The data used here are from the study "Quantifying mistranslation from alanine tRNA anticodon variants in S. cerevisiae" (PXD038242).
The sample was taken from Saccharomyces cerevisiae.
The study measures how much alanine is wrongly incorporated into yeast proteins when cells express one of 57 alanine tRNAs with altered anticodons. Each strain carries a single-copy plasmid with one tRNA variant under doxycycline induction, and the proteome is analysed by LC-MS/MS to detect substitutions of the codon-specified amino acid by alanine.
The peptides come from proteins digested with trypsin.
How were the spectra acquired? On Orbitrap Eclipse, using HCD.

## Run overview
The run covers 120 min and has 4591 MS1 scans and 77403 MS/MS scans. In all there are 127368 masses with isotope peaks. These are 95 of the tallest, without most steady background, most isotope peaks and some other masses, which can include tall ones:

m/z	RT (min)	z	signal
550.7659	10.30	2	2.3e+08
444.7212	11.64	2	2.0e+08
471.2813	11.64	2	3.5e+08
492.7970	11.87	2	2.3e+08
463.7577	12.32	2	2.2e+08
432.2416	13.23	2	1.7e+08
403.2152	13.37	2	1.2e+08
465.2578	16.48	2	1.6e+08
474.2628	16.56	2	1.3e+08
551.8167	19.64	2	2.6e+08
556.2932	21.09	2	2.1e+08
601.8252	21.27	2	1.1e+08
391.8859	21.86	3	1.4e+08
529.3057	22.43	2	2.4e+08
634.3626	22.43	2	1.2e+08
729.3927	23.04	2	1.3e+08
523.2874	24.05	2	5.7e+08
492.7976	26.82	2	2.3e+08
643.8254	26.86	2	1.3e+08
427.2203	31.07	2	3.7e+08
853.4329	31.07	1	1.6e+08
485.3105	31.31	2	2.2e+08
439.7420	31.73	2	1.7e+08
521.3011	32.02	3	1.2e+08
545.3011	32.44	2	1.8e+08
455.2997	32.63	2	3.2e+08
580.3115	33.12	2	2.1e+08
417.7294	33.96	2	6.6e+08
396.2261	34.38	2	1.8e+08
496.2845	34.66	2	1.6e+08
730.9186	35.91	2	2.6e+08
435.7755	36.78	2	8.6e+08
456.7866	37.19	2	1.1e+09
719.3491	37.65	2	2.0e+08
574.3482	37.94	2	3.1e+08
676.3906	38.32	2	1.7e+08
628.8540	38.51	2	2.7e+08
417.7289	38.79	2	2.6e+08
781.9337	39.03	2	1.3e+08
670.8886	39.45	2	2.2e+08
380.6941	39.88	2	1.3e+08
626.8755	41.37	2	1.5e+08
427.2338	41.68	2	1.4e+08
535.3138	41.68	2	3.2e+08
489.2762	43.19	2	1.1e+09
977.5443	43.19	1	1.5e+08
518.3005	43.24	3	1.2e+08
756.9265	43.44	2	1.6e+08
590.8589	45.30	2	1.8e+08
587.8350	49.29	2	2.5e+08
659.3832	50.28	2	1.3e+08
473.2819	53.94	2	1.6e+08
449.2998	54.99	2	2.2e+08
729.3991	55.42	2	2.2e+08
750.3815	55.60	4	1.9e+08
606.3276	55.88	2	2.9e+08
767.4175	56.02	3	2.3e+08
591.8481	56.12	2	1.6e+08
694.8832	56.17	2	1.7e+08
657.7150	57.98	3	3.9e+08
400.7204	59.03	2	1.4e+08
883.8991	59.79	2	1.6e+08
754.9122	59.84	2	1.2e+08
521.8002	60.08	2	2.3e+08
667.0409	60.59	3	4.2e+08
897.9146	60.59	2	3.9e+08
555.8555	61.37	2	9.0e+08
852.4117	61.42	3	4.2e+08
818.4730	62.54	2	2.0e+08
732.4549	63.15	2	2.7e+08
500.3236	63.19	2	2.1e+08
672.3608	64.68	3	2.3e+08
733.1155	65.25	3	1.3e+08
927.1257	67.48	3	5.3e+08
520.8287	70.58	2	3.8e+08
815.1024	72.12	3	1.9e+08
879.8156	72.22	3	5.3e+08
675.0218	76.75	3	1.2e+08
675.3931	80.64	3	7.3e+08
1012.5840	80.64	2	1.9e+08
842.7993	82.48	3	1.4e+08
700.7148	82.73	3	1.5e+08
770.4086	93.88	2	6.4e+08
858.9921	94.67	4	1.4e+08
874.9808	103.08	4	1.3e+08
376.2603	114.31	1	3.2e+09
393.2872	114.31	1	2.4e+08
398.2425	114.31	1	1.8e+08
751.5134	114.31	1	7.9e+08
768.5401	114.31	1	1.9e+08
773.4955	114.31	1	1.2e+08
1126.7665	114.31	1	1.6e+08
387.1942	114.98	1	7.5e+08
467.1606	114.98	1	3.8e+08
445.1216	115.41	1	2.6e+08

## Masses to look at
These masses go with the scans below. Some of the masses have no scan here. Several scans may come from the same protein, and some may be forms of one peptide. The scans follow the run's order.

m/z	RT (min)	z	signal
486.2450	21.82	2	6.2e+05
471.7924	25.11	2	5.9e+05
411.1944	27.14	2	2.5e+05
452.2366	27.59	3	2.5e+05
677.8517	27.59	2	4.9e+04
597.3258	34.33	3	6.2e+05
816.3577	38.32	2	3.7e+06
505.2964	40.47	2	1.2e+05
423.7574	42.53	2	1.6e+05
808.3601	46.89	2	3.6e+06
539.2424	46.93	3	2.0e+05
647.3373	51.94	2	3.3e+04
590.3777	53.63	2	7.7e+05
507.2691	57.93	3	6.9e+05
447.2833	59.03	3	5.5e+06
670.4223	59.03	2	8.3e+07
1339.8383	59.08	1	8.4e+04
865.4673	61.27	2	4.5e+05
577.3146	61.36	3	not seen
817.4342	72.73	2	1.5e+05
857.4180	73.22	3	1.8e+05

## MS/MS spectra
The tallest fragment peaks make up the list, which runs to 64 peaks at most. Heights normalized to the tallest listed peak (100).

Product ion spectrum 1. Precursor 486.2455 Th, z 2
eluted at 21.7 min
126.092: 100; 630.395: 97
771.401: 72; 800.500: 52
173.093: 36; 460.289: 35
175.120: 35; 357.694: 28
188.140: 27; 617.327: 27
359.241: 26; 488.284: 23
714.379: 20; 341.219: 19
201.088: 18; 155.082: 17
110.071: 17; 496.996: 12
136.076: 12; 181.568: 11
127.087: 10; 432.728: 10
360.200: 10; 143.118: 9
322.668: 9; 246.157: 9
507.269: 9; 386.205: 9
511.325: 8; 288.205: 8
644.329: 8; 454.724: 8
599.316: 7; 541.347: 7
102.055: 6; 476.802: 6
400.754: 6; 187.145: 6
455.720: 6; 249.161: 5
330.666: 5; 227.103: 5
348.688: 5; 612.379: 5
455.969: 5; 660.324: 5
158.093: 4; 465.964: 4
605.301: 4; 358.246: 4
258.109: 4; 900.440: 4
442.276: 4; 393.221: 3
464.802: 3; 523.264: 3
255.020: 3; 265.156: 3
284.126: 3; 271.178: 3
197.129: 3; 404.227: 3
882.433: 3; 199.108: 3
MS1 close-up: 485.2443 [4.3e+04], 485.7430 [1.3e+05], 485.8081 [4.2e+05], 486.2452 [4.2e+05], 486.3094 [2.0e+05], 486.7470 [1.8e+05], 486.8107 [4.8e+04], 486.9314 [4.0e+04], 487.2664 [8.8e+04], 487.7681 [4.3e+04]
Labelled peaks: {"771.40": "y7", "173.09": "a2", "175.12": "y1", "357.69": "y6(2+)", "617.33": "y5", "359.24": "y3", "488.28": "y4", "714.38": "y6", "201.09": "b2", "246.16": "y2", "386.21": "y7(2+)", "599.32": "y5-18", "102.06": "imm. E", "348.69": "y6-18(2+)", "158.09": "y1-17", "258.11": "b3", "900.44": "y8", "284.13": "internal EGP", "882.43": "y8-18"}
Best candidate: AEGPEELAR
Match confidence: 99%

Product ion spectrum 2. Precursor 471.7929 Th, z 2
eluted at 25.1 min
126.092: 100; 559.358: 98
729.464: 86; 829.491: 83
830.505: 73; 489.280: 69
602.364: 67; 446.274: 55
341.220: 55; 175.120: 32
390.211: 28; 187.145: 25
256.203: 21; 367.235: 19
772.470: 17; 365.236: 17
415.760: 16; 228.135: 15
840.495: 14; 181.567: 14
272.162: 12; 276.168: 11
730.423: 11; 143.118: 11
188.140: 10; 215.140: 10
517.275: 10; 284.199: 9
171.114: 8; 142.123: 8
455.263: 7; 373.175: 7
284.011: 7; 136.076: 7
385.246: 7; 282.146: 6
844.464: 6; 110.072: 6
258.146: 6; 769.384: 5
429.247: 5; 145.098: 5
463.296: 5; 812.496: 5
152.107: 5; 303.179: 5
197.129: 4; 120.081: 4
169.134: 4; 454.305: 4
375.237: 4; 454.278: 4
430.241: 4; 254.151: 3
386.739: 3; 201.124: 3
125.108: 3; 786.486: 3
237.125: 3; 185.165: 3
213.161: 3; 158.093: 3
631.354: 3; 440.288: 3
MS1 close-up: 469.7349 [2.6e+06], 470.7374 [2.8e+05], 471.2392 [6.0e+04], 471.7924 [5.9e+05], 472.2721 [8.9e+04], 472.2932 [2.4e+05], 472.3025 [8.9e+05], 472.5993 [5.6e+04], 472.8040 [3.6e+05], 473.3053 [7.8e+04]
Labelled peaks: {"126.09": "imm. K(ac)-17", "829.49": "y7", "489.28": "y4", "602.36": "y5", "341.22": "b3", "175.12": "y1", "390.21": "y3", "772.47": "y6", "143.12": "a2", "171.11": "b2", "303.18": "y2", "454.31": "b4", "386.74": "y6(2+)", "158.09": "y1-17", "440.29": "internal GK[+42.0106]IV"}
Best candidate: IGK[+42.0106]IVSQR
Match confidence: 99%

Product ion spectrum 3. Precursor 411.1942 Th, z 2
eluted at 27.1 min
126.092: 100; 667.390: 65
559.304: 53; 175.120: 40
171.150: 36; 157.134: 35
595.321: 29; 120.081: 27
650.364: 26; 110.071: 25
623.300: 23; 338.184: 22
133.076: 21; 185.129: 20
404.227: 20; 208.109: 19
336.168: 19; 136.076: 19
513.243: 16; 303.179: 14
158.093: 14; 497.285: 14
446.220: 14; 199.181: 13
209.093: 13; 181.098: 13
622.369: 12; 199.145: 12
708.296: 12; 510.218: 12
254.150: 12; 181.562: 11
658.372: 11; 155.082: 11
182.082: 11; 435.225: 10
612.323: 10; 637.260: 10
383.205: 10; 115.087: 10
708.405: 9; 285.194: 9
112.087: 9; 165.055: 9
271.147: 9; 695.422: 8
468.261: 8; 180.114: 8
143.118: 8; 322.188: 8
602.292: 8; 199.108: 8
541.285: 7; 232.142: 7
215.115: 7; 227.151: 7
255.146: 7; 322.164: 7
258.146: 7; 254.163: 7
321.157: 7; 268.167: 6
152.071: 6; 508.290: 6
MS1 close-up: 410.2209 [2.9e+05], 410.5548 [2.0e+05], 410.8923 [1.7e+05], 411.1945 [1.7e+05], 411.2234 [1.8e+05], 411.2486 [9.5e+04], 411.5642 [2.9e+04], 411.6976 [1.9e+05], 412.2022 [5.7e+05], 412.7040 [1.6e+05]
Labelled peaks: {"175.12": "y1", "157.13": "a2", "185.13": "b2", "158.09": "y1-17", "708.30": "y6", "637.26": "y5", "112.09": "imm. R-17"}
Best candidate: LADAM[+15.9949]ER
Match confidence: 85%

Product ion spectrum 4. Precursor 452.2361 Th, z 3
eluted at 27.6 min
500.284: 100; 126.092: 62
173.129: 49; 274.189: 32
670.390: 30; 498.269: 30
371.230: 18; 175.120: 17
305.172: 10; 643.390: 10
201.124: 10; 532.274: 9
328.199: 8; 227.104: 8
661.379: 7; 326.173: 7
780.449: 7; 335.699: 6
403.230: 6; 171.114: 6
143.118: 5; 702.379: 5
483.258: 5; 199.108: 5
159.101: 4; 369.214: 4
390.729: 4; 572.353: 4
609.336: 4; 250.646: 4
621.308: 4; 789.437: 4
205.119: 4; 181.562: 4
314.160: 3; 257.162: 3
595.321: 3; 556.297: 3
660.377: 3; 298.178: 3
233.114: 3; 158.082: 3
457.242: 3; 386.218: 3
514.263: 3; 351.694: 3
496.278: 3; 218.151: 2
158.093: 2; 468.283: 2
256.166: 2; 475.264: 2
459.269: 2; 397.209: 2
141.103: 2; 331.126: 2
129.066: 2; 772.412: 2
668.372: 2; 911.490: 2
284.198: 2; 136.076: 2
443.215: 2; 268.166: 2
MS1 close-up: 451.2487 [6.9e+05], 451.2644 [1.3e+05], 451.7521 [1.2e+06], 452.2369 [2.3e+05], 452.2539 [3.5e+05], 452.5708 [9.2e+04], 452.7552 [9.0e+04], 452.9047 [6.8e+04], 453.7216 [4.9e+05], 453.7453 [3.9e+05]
Labelled peaks: {"126.09": "imm. K(ac)-17", "173.13": "a2", "175.12": "y1", "643.39": "y5", "201.12": "b2", "780.45": "y6", "143.12": "imm. K(ac)", "390.73": "y6(2+)", "572.35": "y4", "621.31": "y10(2+)", "158.09": "y1-17", "459.27": "y3", "911.49": "y7"}
Best candidate: LSNEMHALK[+42.0106]NR
Match confidence: 99%

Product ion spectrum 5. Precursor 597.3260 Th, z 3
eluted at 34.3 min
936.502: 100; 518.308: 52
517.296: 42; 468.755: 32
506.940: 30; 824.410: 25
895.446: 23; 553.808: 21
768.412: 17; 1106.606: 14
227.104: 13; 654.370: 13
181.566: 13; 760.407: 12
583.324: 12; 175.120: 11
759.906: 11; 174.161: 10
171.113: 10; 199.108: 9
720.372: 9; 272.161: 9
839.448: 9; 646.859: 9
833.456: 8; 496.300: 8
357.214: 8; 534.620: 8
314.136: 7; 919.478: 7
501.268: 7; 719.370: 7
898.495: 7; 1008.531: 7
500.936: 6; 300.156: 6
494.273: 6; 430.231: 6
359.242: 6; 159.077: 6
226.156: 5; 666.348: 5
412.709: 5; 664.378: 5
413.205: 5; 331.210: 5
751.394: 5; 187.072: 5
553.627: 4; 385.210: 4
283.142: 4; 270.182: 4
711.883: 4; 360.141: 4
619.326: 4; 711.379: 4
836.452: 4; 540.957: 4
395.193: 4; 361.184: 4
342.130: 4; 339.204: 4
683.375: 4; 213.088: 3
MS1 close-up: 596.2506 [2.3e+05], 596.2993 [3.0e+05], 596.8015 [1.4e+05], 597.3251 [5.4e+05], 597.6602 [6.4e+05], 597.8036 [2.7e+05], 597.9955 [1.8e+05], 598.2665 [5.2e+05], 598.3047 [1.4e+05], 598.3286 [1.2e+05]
Labelled peaks: {"936.50": "y9", "468.76": "y9(2+)", "506.94": "y14(3+)", "553.81": "y10(2+)", "768.41": "y7", "1106.61": "y10", "227.10": "internal PE", "654.37": "y6", "760.41": "y14(2+) isotope", "175.12": "y1", "759.91": "y14(2+)", "171.11": "b2", "199.11": "internal TP", "272.16": "b3", "839.45": "y8", "646.86": "y12(2+)", "496.30": "y4", "357.21": "internal SVK[+42.0106]", "314.14": "internal PES", "919.48": "y9-17", "359.24": "y3", "159.08": "internal GT", "666.35": "b7-18", "413.21": "internal PESV", "283.14": "internal PAN", "270.18": "internal VK[+42.0106]", "711.88": "y13(2+) isotope", "711.38": "y13(2+)", "836.45": "b8-18", "339.20": "internal K[+42.0106]PA"}
Best candidate: LGTPESVK[+42.0106]PANASHAIR
Match confidence: 99%

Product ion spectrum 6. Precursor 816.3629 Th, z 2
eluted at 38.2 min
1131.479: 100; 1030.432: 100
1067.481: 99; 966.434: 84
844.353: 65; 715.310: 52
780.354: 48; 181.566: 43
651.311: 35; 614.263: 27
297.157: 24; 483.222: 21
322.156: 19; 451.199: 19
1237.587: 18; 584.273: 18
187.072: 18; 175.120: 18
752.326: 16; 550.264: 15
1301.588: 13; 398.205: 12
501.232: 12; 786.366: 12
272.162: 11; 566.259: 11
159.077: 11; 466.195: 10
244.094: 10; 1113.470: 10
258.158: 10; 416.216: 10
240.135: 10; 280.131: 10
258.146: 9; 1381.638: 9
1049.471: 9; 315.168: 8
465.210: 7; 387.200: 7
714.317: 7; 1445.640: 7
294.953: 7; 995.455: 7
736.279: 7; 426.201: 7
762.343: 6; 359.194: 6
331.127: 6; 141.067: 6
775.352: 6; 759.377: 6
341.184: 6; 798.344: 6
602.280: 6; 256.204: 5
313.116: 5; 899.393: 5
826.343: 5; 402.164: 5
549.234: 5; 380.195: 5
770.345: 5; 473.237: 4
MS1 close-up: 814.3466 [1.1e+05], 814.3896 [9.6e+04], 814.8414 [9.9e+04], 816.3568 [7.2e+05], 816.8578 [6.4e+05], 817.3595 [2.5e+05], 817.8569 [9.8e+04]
Labelled peaks: {"1131.48": "y8", "1030.43": "y7", "1067.48": "y8-64", "966.43": "y7-64", "844.35": "y6", "715.31": "y5", "780.35": "y6-64", "651.31": "y5-64", "614.26": "y4", "297.16": "internal GSK[+42.0106]-18", "483.22": "b5-18", "322.16": "y2", "451.20": "y3", "1237.59": "y9-64", "584.27": "b6-18", "187.07": "b2", "175.12": "y1", "550.26": "y4-64", "1301.59": "y9", "501.23": "b5", "272.16": "internal K[+42.0106]T", "159.08": "a2", "244.09": "b3", "1113.47": "y8-18", "258.16": "y2-64", "416.22": "internal GSK[+42.0106]T", "240.14": "internal SK[+42.0106]-18", "258.15": "internal SK[+42.0106]", "1381.64": "y11-64", "315.17": "internal GSK[+42.0106]", "387.20": "y3-64", "714.32": "y11-18(2+)", "1445.64": "y11", "359.19": "internal SK[+42.0106]T", "331.13": "b4", "341.18": "internal SK[+42.0106]T-18", "602.28": "b6", "313.12": "b4-18", "899.39": "b8-18", "826.34": "y6-18", "770.35": "b7-18", "473.24": "a5"}
Best candidate: GEGSK[+42.0106]TWETYEM[+15.9949]R
Match confidence: 90%

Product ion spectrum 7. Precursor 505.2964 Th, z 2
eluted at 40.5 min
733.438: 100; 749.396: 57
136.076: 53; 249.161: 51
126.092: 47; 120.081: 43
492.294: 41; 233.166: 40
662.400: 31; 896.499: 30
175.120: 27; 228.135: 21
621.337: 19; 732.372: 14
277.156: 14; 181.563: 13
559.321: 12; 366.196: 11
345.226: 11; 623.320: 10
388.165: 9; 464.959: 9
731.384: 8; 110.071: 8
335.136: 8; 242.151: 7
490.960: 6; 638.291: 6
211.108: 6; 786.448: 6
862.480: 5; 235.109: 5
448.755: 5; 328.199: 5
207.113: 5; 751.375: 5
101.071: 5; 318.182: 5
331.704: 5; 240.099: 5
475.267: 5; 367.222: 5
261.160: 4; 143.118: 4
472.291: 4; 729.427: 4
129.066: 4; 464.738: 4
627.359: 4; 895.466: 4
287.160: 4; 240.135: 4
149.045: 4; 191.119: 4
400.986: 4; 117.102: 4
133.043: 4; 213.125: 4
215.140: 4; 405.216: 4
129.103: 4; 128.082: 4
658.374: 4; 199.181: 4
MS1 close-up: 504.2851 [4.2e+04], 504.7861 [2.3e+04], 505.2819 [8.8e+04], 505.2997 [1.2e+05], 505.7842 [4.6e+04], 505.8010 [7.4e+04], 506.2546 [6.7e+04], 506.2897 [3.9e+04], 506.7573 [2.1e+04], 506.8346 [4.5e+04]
Labelled peaks: {"733.44": "y5", "136.08": "imm. Y", "249.16": "a2", "126.09": "imm. K(ac)-17", "120.08": "imm. F", "492.29": "y3", "662.40": "y4", "896.50": "y6", "175.12": "y1", "277.16": "b2", "345.23": "y2", "242.15": "internal AK[+42.0106]", "235.11": "internal YA", "448.76": "y6(2+)", "328.20": "y2-17", "207.11": "internal YA-28", "318.18": "internal K[+42.0106]F", "331.70": "y4(2+)", "475.27": "y3-17", "367.22": "y5(2+)", "143.12": "imm. K(ac)", "405.22": "internal YAK[+42.0106]"}
Best candidate: LYAK[+42.0106]FK[+42.0106]R
Match confidence: 90%

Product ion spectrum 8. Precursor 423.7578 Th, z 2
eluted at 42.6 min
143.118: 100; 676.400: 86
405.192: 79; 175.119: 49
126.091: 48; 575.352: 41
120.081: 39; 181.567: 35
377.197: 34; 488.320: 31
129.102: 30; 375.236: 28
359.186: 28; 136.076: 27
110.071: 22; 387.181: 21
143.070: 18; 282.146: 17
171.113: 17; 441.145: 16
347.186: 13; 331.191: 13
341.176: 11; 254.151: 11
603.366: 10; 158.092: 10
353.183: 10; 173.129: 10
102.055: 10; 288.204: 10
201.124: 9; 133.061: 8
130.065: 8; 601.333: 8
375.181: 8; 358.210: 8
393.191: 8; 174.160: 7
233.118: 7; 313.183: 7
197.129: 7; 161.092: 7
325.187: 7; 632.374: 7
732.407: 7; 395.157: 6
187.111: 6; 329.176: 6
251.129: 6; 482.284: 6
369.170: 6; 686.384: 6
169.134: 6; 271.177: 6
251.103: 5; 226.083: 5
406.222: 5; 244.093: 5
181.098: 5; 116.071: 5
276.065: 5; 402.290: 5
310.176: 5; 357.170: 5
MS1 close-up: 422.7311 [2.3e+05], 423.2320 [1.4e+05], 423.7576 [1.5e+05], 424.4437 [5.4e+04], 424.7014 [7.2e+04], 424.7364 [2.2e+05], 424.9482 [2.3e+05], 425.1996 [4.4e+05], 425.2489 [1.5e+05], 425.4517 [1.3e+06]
Labelled peaks: {"143.12": "a1", "676.40": "y6", "175.12": "y1", "126.09": "imm. K(ac)-17", "488.32": "y4", "375.24": "y3", "158.09": "y1-17", "358.21": "y3-17"}
Best candidate: K[+42.0106]STITVR
Match confidence: 60%
Next best: K[+42.0106]TSITVR (5%)
These differ by one swap of neighbours.

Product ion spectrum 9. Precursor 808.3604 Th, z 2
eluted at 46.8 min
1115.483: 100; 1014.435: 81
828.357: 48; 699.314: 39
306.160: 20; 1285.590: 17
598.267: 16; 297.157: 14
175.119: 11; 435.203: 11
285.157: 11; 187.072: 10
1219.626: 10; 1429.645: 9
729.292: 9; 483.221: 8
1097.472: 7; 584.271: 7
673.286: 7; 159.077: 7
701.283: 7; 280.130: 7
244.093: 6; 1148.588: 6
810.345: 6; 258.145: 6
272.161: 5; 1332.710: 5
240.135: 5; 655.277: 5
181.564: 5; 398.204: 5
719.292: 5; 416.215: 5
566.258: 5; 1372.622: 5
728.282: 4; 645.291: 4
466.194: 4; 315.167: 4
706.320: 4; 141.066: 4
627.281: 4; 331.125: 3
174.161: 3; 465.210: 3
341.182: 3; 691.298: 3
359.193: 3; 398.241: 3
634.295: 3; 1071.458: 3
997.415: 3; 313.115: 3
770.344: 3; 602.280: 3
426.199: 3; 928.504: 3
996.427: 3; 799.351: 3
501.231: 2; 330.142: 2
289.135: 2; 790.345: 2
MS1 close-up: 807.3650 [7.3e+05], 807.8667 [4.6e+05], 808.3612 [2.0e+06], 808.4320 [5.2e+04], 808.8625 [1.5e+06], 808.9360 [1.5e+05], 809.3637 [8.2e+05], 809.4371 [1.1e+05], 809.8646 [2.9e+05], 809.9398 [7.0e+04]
Relative to scan 6, the neutral mass is about 16.00 Da lighter. Recurring here: scan 6's b2, b3, b4, b5, b6 and y1. Shifted by that mass: that scan's y3 to 435.20, y4 to 598.27, y5 to 699.31, y6 to 828.36, y7 to 1014.44.
Labelled peaks: {"1115.48": "y8", "1014.44": "y7", "828.36": "y6", "699.31": "y5", "306.16": "y2", "1285.59": "y9", "598.27": "y4", "297.16": "internal GSK[+42.0106]-18", "175.12": "y1", "435.20": "y3", "187.07": "b2", "1429.65": "y11", "483.22": "b5-18", "1097.47": "y8-18", "584.27": "b6-18", "159.08": "a2", "244.09": "b3", "810.35": "y6-18", "258.15": "internal SK[+42.0106]", "272.16": "internal K[+42.0106]T", "240.14": "internal SK[+42.0106]-18", "416.22": "internal GSK[+42.0106]T", "1372.62": "y10", "315.17": "internal GSK[+42.0106]", "706.32": "y11-18(2+)", "331.13": "b4", "341.18": "internal SK[+42.0106]T-18", "359.19": "internal SK[+42.0106]T", "634.30": "y9-18(2+)", "997.42": "y7-17", "313.12": "b4-18", "770.34": "b7-18", "602.28": "b6", "996.43": "y7-18", "799.35": "p-18(2+)", "501.23": "b5", "289.14": "y2-17"}
Best candidate: GEGSK[+42.0106]TWETYEMR
Match confidence: 99%

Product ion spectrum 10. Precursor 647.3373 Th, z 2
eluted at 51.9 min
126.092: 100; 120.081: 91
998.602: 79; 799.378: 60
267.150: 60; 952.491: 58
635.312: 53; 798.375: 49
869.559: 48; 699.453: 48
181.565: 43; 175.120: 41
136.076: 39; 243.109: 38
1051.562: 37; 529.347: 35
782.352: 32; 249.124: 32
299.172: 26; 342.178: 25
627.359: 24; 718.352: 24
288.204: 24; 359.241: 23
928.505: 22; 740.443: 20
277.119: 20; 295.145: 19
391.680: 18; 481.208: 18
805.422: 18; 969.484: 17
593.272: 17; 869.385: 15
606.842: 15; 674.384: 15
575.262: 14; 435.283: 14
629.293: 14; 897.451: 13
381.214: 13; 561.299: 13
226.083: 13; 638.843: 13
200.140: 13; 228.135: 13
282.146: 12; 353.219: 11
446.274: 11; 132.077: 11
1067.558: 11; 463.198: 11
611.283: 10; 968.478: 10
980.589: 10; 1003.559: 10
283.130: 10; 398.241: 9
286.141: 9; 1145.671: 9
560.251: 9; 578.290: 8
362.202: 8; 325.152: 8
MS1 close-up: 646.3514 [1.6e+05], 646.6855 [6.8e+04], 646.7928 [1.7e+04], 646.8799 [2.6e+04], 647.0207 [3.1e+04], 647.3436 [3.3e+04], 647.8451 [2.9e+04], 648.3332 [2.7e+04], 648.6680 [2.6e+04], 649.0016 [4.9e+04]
Labelled peaks: {"126.09": "imm. K(ac)-17", "120.08": "imm. F", "952.49": "y7", "175.12": "y1", "243.11": "b2", "1051.56": "y8", "342.18": "b3", "805.42": "y6", "674.38": "y5", "561.30": "y4", "226.08": "b2-17", "446.27": "y3", "325.15": "b3-17"}
Best candidate: NQVFMLDTK[+42.0106]R
Match confidence: 99%

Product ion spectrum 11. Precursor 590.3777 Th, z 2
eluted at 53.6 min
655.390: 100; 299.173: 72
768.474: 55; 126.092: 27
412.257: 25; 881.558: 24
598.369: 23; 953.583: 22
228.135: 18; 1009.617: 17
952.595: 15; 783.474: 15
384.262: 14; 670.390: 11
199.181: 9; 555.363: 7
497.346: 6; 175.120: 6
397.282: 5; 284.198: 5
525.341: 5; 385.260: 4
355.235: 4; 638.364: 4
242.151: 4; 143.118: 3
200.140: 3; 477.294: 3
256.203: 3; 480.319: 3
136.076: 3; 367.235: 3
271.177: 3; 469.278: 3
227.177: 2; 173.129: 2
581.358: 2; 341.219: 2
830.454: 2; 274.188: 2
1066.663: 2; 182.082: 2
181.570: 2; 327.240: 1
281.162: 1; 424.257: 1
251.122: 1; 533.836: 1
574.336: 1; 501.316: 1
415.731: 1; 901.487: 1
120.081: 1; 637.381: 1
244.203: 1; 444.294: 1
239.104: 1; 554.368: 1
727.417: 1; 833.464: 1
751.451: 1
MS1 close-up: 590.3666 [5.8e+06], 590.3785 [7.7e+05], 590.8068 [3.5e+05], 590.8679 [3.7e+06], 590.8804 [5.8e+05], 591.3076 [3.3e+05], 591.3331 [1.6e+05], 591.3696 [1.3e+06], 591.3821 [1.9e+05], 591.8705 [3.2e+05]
Labelled peaks: {"126.09": "imm. K(ac)-17", "953.58": "y7", "783.47": "y6", "670.39": "y5", "199.18": "a2", "555.36": "y4", "175.12": "y1", "397.28": "b3", "385.26": "y3", "143.12": "imm. K(ac)", "477.29": "y7(2+)", "271.18": "y2-17", "227.18": "b2", "1066.66": "y8", "533.84": "y8(2+)"}
Best candidate: IIK[+42.0106]IDK[+42.0106]PIR
Match confidence: 90%

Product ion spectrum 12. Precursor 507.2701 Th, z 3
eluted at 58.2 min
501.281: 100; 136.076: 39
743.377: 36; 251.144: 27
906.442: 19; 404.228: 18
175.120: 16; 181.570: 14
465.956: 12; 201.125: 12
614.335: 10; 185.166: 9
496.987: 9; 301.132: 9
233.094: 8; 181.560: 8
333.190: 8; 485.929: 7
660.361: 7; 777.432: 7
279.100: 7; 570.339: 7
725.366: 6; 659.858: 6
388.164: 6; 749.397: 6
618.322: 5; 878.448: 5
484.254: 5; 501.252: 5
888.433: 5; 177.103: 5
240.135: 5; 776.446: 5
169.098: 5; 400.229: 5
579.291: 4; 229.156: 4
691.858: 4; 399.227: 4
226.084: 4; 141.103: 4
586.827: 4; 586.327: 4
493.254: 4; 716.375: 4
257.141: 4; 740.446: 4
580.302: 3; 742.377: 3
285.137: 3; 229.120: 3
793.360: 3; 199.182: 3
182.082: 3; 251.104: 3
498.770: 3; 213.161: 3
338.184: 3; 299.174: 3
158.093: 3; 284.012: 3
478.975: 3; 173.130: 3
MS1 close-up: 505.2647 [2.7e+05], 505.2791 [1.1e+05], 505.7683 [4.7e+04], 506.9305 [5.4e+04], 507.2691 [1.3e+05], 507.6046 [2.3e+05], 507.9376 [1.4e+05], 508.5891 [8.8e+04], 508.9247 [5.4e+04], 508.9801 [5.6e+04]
Labelled peaks: {"501.28": "y5", "136.08": "imm. Y", "743.38": "b6", "251.14": "y5(2+)", "906.44": "b7", "404.23": "y4", "175.12": "y1", "201.13": "internal SL", "614.34": "b5", "301.13": "b2", "333.19": "y3", "777.43": "y7", "725.37": "b6-18", "388.16": "b3", "878.45": "a7", "484.25": "y5-17", "501.25": "b4", "888.43": "b7-18", "240.14": "internal PAA", "169.10": "internal PA", "141.10": "internal PA-28", "338.18": "internal HSL", "299.17": "y6-17(2+)", "158.09": "y1-17", "173.13": "internal SL-28"}
Best candidate: YHSLIEYLPAASR
Match confidence: 99%

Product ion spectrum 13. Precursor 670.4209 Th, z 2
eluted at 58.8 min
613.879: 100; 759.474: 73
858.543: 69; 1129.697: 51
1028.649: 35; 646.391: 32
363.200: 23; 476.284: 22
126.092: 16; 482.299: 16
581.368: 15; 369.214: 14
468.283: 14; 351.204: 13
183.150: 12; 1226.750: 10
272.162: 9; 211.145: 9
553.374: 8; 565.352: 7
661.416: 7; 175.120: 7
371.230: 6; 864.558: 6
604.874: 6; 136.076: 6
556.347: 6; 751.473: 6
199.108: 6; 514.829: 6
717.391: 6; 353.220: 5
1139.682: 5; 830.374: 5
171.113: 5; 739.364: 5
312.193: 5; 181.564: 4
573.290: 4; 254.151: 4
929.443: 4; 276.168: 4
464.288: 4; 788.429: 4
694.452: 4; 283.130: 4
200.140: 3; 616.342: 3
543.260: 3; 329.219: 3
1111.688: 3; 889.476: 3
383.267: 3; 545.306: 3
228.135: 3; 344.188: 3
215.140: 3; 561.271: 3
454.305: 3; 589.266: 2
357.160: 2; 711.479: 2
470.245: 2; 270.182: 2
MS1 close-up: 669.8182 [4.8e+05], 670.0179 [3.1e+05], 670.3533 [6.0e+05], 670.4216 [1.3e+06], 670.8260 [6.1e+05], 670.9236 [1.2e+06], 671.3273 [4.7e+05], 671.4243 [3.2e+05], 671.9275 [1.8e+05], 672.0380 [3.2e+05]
Labelled peaks: {"613.88": "y10(2+)", "759.47": "y6", "858.54": "y7", "1129.70": "y9", "1028.65": "y8", "646.39": "y5", "363.20": "y3", "476.28": "y4", "126.09": "imm. K(ac)-17", "482.30": "b4", "581.37": "b5", "369.21": "internal PTK[+42.0106]", "468.28": "internal PTK[+42.0106]V", "351.20": "internal PTK[+42.0106]-18", "183.15": "a2", "1226.75": "y10", "272.16": "internal TK[+42.0106]", "211.15": "b2", "553.37": "a5", "565.35": "y9(2+)", "661.42": "p-18(2+)", "175.12": "y1", "371.23": "internal TK[+42.0106]V", "864.56": "b7", "604.87": "y10-18(2+)", "556.35": "y9-18(2+)", "751.47": "internal PTK[+42.0106]VLK[+42.0106]", "199.11": "internal PT", "514.83": "y8(2+)", "353.22": "internal TK[+42.0106]V-18", "171.11": "internal PT-28", "312.19": "b3", "254.15": "internal TK[+42.0106]-18", "276.17": "y2", "464.29": "b4-18", "694.45": "b6", "1111.69": "y9-18", "383.27": "internal K[+42.0106]VL", "454.31": "a4", "270.18": "internal K[+42.0106]V"}
Best candidate: LPTK[+42.0106]VLK[+42.0106]ISTR
Match confidence: 90%

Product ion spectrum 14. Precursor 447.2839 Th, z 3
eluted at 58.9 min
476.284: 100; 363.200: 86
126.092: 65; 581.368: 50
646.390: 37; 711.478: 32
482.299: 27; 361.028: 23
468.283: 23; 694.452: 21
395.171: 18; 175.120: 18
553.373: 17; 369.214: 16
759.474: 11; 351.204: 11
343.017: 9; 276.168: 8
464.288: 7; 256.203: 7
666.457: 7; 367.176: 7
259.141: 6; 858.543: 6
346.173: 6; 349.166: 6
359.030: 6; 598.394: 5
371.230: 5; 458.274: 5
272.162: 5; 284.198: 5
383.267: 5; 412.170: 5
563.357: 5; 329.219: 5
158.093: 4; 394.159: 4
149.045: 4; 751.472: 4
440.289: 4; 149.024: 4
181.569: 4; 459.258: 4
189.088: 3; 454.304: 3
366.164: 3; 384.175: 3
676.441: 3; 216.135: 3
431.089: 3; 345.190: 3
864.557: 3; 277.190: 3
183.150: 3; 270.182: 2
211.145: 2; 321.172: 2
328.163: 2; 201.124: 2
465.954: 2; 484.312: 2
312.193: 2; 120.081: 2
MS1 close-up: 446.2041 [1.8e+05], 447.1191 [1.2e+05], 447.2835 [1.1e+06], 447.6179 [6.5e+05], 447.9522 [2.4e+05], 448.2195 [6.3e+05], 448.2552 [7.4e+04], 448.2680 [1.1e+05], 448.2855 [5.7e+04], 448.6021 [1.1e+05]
Same neutral mass as scan 13, at another charge and at about the same time. The peaks in common include that scan's b7, y1, y2, y3, y4, y5, y6 and y7.
Labelled peaks: {"476.28": "y4", "363.20": "y3", "126.09": "imm. K(ac)-17", "581.37": "b5", "646.39": "y5", "482.30": "b4", "468.28": "internal PTK[+42.0106]V", "694.45": "b6", "175.12": "y1", "553.37": "a5", "369.21": "internal PTK[+42.0106]", "759.47": "y6", "351.20": "internal PTK[+42.0106]-18", "276.17": "y2", "464.29": "b4-18", "666.46": "a6", "259.14": "y2-17", "858.54": "y7", "346.17": "y3-17", "371.23": "internal TK[+42.0106]V", "458.27": "y4-18", "272.16": "internal TK[+42.0106]", "284.20": "a3", "383.27": "internal K[+42.0106]VL", "563.36": "b5-18", "158.09": "y1-17", "751.47": "internal PTK[+42.0106]VLK[+42.0106]", "459.26": "y4-17", "189.09": "internal ST", "454.30": "a4", "676.44": "b6-18", "345.19": "y3-18", "864.56": "b7", "183.15": "a2", "270.18": "internal K[+42.0106]V", "211.15": "b2", "201.12": "internal IS", "484.31": "internal TK[+42.0106]VL", "312.19": "b3"}
Best candidate: LPTK[+42.0106]VLK[+42.0106]ISTR
Match confidence: 90%

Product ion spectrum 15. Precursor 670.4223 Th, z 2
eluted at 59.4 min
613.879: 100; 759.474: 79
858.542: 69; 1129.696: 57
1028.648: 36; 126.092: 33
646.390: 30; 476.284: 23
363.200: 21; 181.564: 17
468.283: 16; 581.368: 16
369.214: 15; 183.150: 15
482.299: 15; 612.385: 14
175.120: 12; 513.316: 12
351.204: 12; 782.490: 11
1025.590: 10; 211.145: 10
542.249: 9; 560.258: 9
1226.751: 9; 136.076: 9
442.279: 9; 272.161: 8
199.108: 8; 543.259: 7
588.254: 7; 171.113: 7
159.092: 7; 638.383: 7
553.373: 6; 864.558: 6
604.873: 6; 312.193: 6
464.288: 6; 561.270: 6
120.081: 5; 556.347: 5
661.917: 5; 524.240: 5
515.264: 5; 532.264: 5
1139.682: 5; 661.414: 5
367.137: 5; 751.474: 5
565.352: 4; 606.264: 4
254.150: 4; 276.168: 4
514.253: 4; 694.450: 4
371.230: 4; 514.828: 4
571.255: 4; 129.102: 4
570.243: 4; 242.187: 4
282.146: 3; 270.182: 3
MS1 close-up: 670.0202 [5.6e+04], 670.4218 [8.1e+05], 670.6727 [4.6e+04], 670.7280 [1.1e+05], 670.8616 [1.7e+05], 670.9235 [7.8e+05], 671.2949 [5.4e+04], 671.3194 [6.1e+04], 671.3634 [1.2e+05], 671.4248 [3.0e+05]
Same neutral mass as scan 14, in a different charge state and at about the same time. Shared peaks include that scan's b7, y1, y2, y3, y4, y5, y6 and y7.
Labelled peaks: {"613.88": "y10(2+)", "759.47": "y6", "858.54": "y7", "1129.70": "y9", "1028.65": "y8", "126.09": "imm. K(ac)-17", "646.39": "y5", "476.28": "y4", "363.20": "y3", "468.28": "internal PTK[+42.0106]V", "581.37": "b5", "369.21": "internal PTK[+42.0106]", "183.15": "a2", "482.30": "b4", "175.12": "y1", "351.20": "internal PTK[+42.0106]-18", "211.15": "b2", "1226.75": "y10", "272.16": "internal TK[+42.0106]", "199.11": "internal PT", "171.11": "internal PT-28", "553.37": "a5", "864.56": "b7", "604.87": "y10-18(2+)", "312.19": "b3", "464.29": "b4-18", "556.35": "y9-18(2+)", "661.92": "p-18(2+) isotope", "661.41": "p-18(2+)", "751.47": "internal PTK[+42.0106]VLK[+42.0106]", "565.35": "y9(2+)", "254.15": "internal TK[+42.0106]-18", "276.17": "y2", "694.45": "b6", "371.23": "internal TK[+42.0106]V", "514.83": "y8(2+)", "242.19": "internal K[+42.0106]V-28", "270.18": "internal K[+42.0106]V"}
Best candidate: LPTK[+42.0106]VLK[+42.0106]ISTR
Match confidence: 90%

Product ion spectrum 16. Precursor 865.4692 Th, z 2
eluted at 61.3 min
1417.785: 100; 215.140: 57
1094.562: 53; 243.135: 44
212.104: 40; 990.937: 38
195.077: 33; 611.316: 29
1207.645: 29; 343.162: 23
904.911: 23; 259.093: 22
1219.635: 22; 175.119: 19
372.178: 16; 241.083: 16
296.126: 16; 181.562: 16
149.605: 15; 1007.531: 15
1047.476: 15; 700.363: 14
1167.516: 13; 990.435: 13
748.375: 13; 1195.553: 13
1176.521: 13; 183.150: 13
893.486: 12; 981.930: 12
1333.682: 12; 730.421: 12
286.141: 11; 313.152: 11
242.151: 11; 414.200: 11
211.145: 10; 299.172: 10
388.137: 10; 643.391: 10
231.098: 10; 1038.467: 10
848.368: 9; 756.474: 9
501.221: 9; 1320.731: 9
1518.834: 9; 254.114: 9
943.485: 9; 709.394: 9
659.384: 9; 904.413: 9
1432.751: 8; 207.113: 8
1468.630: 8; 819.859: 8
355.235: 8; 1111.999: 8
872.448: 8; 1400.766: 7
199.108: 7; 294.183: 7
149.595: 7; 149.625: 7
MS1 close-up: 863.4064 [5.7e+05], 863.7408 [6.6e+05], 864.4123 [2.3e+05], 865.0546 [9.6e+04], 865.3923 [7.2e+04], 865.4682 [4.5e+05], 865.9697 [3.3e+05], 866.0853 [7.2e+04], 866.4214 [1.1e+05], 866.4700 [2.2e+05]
Labelled peaks: {"1417.79": "y12", "1094.56": "y9", "212.10": "b2", "195.08": "b2-17", "1207.65": "y10", "175.12": "y1", "296.13": "b3-17", "1007.53": "y8", "893.49": "y7", "730.42": "y6", "313.15": "b3", "1320.73": "y11", "1518.83": "y13", "709.39": "y12(2+)", "659.38": "y5", "1400.77": "y12-17"}
Best candidate: NPTPLLSNYASK[+42.0106]INR
Match confidence: 99%

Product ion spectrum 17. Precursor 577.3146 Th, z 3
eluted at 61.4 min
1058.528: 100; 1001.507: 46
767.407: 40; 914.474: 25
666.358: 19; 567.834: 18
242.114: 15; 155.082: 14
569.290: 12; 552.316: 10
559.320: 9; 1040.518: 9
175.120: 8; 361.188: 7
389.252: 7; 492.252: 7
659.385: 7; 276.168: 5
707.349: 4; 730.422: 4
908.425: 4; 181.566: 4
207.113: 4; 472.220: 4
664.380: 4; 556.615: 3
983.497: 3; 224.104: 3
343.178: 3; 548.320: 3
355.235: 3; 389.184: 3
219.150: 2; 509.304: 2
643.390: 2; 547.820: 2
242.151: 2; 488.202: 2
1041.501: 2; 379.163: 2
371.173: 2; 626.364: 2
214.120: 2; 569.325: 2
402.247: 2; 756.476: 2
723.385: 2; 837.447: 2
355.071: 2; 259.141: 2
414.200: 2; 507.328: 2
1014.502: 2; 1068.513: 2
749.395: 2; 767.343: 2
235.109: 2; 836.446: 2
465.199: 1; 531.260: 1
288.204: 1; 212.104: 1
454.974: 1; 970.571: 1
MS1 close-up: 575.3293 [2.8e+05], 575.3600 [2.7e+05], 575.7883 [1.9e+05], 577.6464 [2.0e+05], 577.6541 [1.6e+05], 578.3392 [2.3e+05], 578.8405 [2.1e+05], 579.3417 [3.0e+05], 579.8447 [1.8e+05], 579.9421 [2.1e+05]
The same neutral mass as scan 16, in a different charge state and at about the same time. Shared peaks include scan 16's b2, y1, y5 and y6.
Labelled peaks: {"175.12": "y1", "659.39": "y5", "730.42": "y6", "402.25": "y3", "837.45": "b8", "212.10": "b2"}
Best candidate: NPTPLLSNYASK[+42.0106]INR
Match confidence: 90%

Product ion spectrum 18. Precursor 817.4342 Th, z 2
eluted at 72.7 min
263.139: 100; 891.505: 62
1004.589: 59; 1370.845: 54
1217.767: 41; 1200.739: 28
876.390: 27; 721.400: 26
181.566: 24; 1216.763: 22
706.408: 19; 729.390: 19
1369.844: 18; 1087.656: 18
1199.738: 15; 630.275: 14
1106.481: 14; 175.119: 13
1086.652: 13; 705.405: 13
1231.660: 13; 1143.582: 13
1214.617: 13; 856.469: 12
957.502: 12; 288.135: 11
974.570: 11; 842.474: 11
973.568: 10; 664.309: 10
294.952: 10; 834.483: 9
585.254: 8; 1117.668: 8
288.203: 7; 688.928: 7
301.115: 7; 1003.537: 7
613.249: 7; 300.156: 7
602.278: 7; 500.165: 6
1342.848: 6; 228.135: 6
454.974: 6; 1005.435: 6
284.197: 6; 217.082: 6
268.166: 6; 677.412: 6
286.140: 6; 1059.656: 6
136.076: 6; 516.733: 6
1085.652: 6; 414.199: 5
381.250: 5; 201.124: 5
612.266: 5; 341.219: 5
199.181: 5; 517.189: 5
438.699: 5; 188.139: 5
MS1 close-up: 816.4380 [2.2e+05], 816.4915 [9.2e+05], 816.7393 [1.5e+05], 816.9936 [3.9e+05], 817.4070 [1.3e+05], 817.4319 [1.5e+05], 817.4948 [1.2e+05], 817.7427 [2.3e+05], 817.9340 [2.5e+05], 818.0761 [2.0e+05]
Labelled peaks: {"891.51": "y8", "1004.59": "y9", "721.40": "y6", "630.28": "b6", "175.12": "y1", "834.48": "y7", "1117.67": "y10", "288.20": "y2", "301.12": "internal GEN", "613.25": "b6-17", "602.28": "a6", "500.17": "b5-17", "228.14": "internal GIG", "284.20": "internal IIG", "217.08": "b2", "414.20": "internal GENI", "612.27": "b6-18", "341.22": "internal NII", "517.19": "b5"}
Best candidate: SEGENIIGIGQFTIR
Match confidence: 99%

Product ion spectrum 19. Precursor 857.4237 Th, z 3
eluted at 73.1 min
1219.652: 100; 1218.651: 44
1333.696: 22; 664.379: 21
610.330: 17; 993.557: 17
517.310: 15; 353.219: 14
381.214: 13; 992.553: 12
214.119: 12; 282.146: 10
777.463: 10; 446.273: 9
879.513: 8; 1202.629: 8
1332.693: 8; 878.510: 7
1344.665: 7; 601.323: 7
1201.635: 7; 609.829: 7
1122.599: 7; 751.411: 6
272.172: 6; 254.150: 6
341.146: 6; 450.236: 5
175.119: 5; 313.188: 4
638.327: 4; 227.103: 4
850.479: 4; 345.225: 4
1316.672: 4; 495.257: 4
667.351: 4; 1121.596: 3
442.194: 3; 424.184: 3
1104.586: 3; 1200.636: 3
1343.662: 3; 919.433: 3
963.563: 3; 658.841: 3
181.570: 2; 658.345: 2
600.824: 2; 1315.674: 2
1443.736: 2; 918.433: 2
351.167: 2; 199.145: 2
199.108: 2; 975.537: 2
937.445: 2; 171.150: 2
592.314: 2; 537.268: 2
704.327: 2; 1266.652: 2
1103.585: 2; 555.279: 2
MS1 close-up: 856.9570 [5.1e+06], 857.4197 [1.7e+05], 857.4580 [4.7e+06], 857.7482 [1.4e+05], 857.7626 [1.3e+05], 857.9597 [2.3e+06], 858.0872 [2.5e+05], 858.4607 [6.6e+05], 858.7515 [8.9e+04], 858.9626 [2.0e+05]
Labelled peaks: no ion series assigned
Best candidate: unknown

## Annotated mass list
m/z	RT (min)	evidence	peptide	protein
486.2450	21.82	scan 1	AEGPEELAR	RGR1
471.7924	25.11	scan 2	IGK[+42.0106]IVSQR	RGR1
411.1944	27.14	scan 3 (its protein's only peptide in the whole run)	LADAM[+15.9949]ER	COQ4 (rests on one peptide)
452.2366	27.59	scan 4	LSNEMHALK[+42.0106]NR	RGR1
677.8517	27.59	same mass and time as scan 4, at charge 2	LSNEMHALK[+42.0106]NR	RGR1
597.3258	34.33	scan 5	LGTPESVK[+42.0106]PANASHAIR	RGR1
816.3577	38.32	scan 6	GEGSK[+42.0106]TWETYEM[+15.9949]R	RPS20
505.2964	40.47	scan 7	LYAK[+42.0106]FK[+42.0106]R	RGR1
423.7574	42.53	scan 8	K[+42.0106]STITVR (uncertain)	RGR1, if the peptide is right
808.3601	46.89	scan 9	GEGSK[+42.0106]TWETYEMR	RPS20
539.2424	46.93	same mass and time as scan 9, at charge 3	GEGSK[+42.0106]TWETYEMR	RPS20
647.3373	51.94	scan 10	NQVFMLDTK[+42.0106]R	RGR1
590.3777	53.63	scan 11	IIK[+42.0106]IDK[+42.0106]PIR	RGR1
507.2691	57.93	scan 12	YHSLIEYLPAASR	RKM2
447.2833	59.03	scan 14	LPTK[+42.0106]VLK[+42.0106]ISTR	RPS20
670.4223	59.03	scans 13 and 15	LPTK[+42.0106]VLK[+42.0106]ISTR	RPS20
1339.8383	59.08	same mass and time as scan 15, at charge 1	LPTK[+42.0106]VLK[+42.0106]ISTR	RPS20
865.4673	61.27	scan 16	NPTPLLSNYASK[+42.0106]INR	RGR1
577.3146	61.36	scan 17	NPTPLLSNYASK[+42.0106]INR	RGR1
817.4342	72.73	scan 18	SEGENIIGIGQFTIR	RKM2
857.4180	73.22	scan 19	unassigned	-

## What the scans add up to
- Scans 1, 2, 4, 5, 7, 10, 11, 16 and 17: 8 peptides of Mediator of RNA polymerase II transcription subunit 14 (RGR1, P19263). These scans cover residues 17-27, 528-551, 579-587, 655-662, 780-786 and 1024-1050 of its 1082 residues. Scan 8 may belong here too.
- Scans 6, 9, 13, 14 and 15: 2 peptides of Small ribosomal subunit protein uS10 (RPS20, P38701). These scans cover residues 58-68 and 73-85 of its 121 residues.
- Scans 12 and 18: 2 peptides of Ribosomal lysine N-methyltransferase 2 (RKM2, Q03942). These scans cover residues 176-188 and 293-307 of its 479 residues.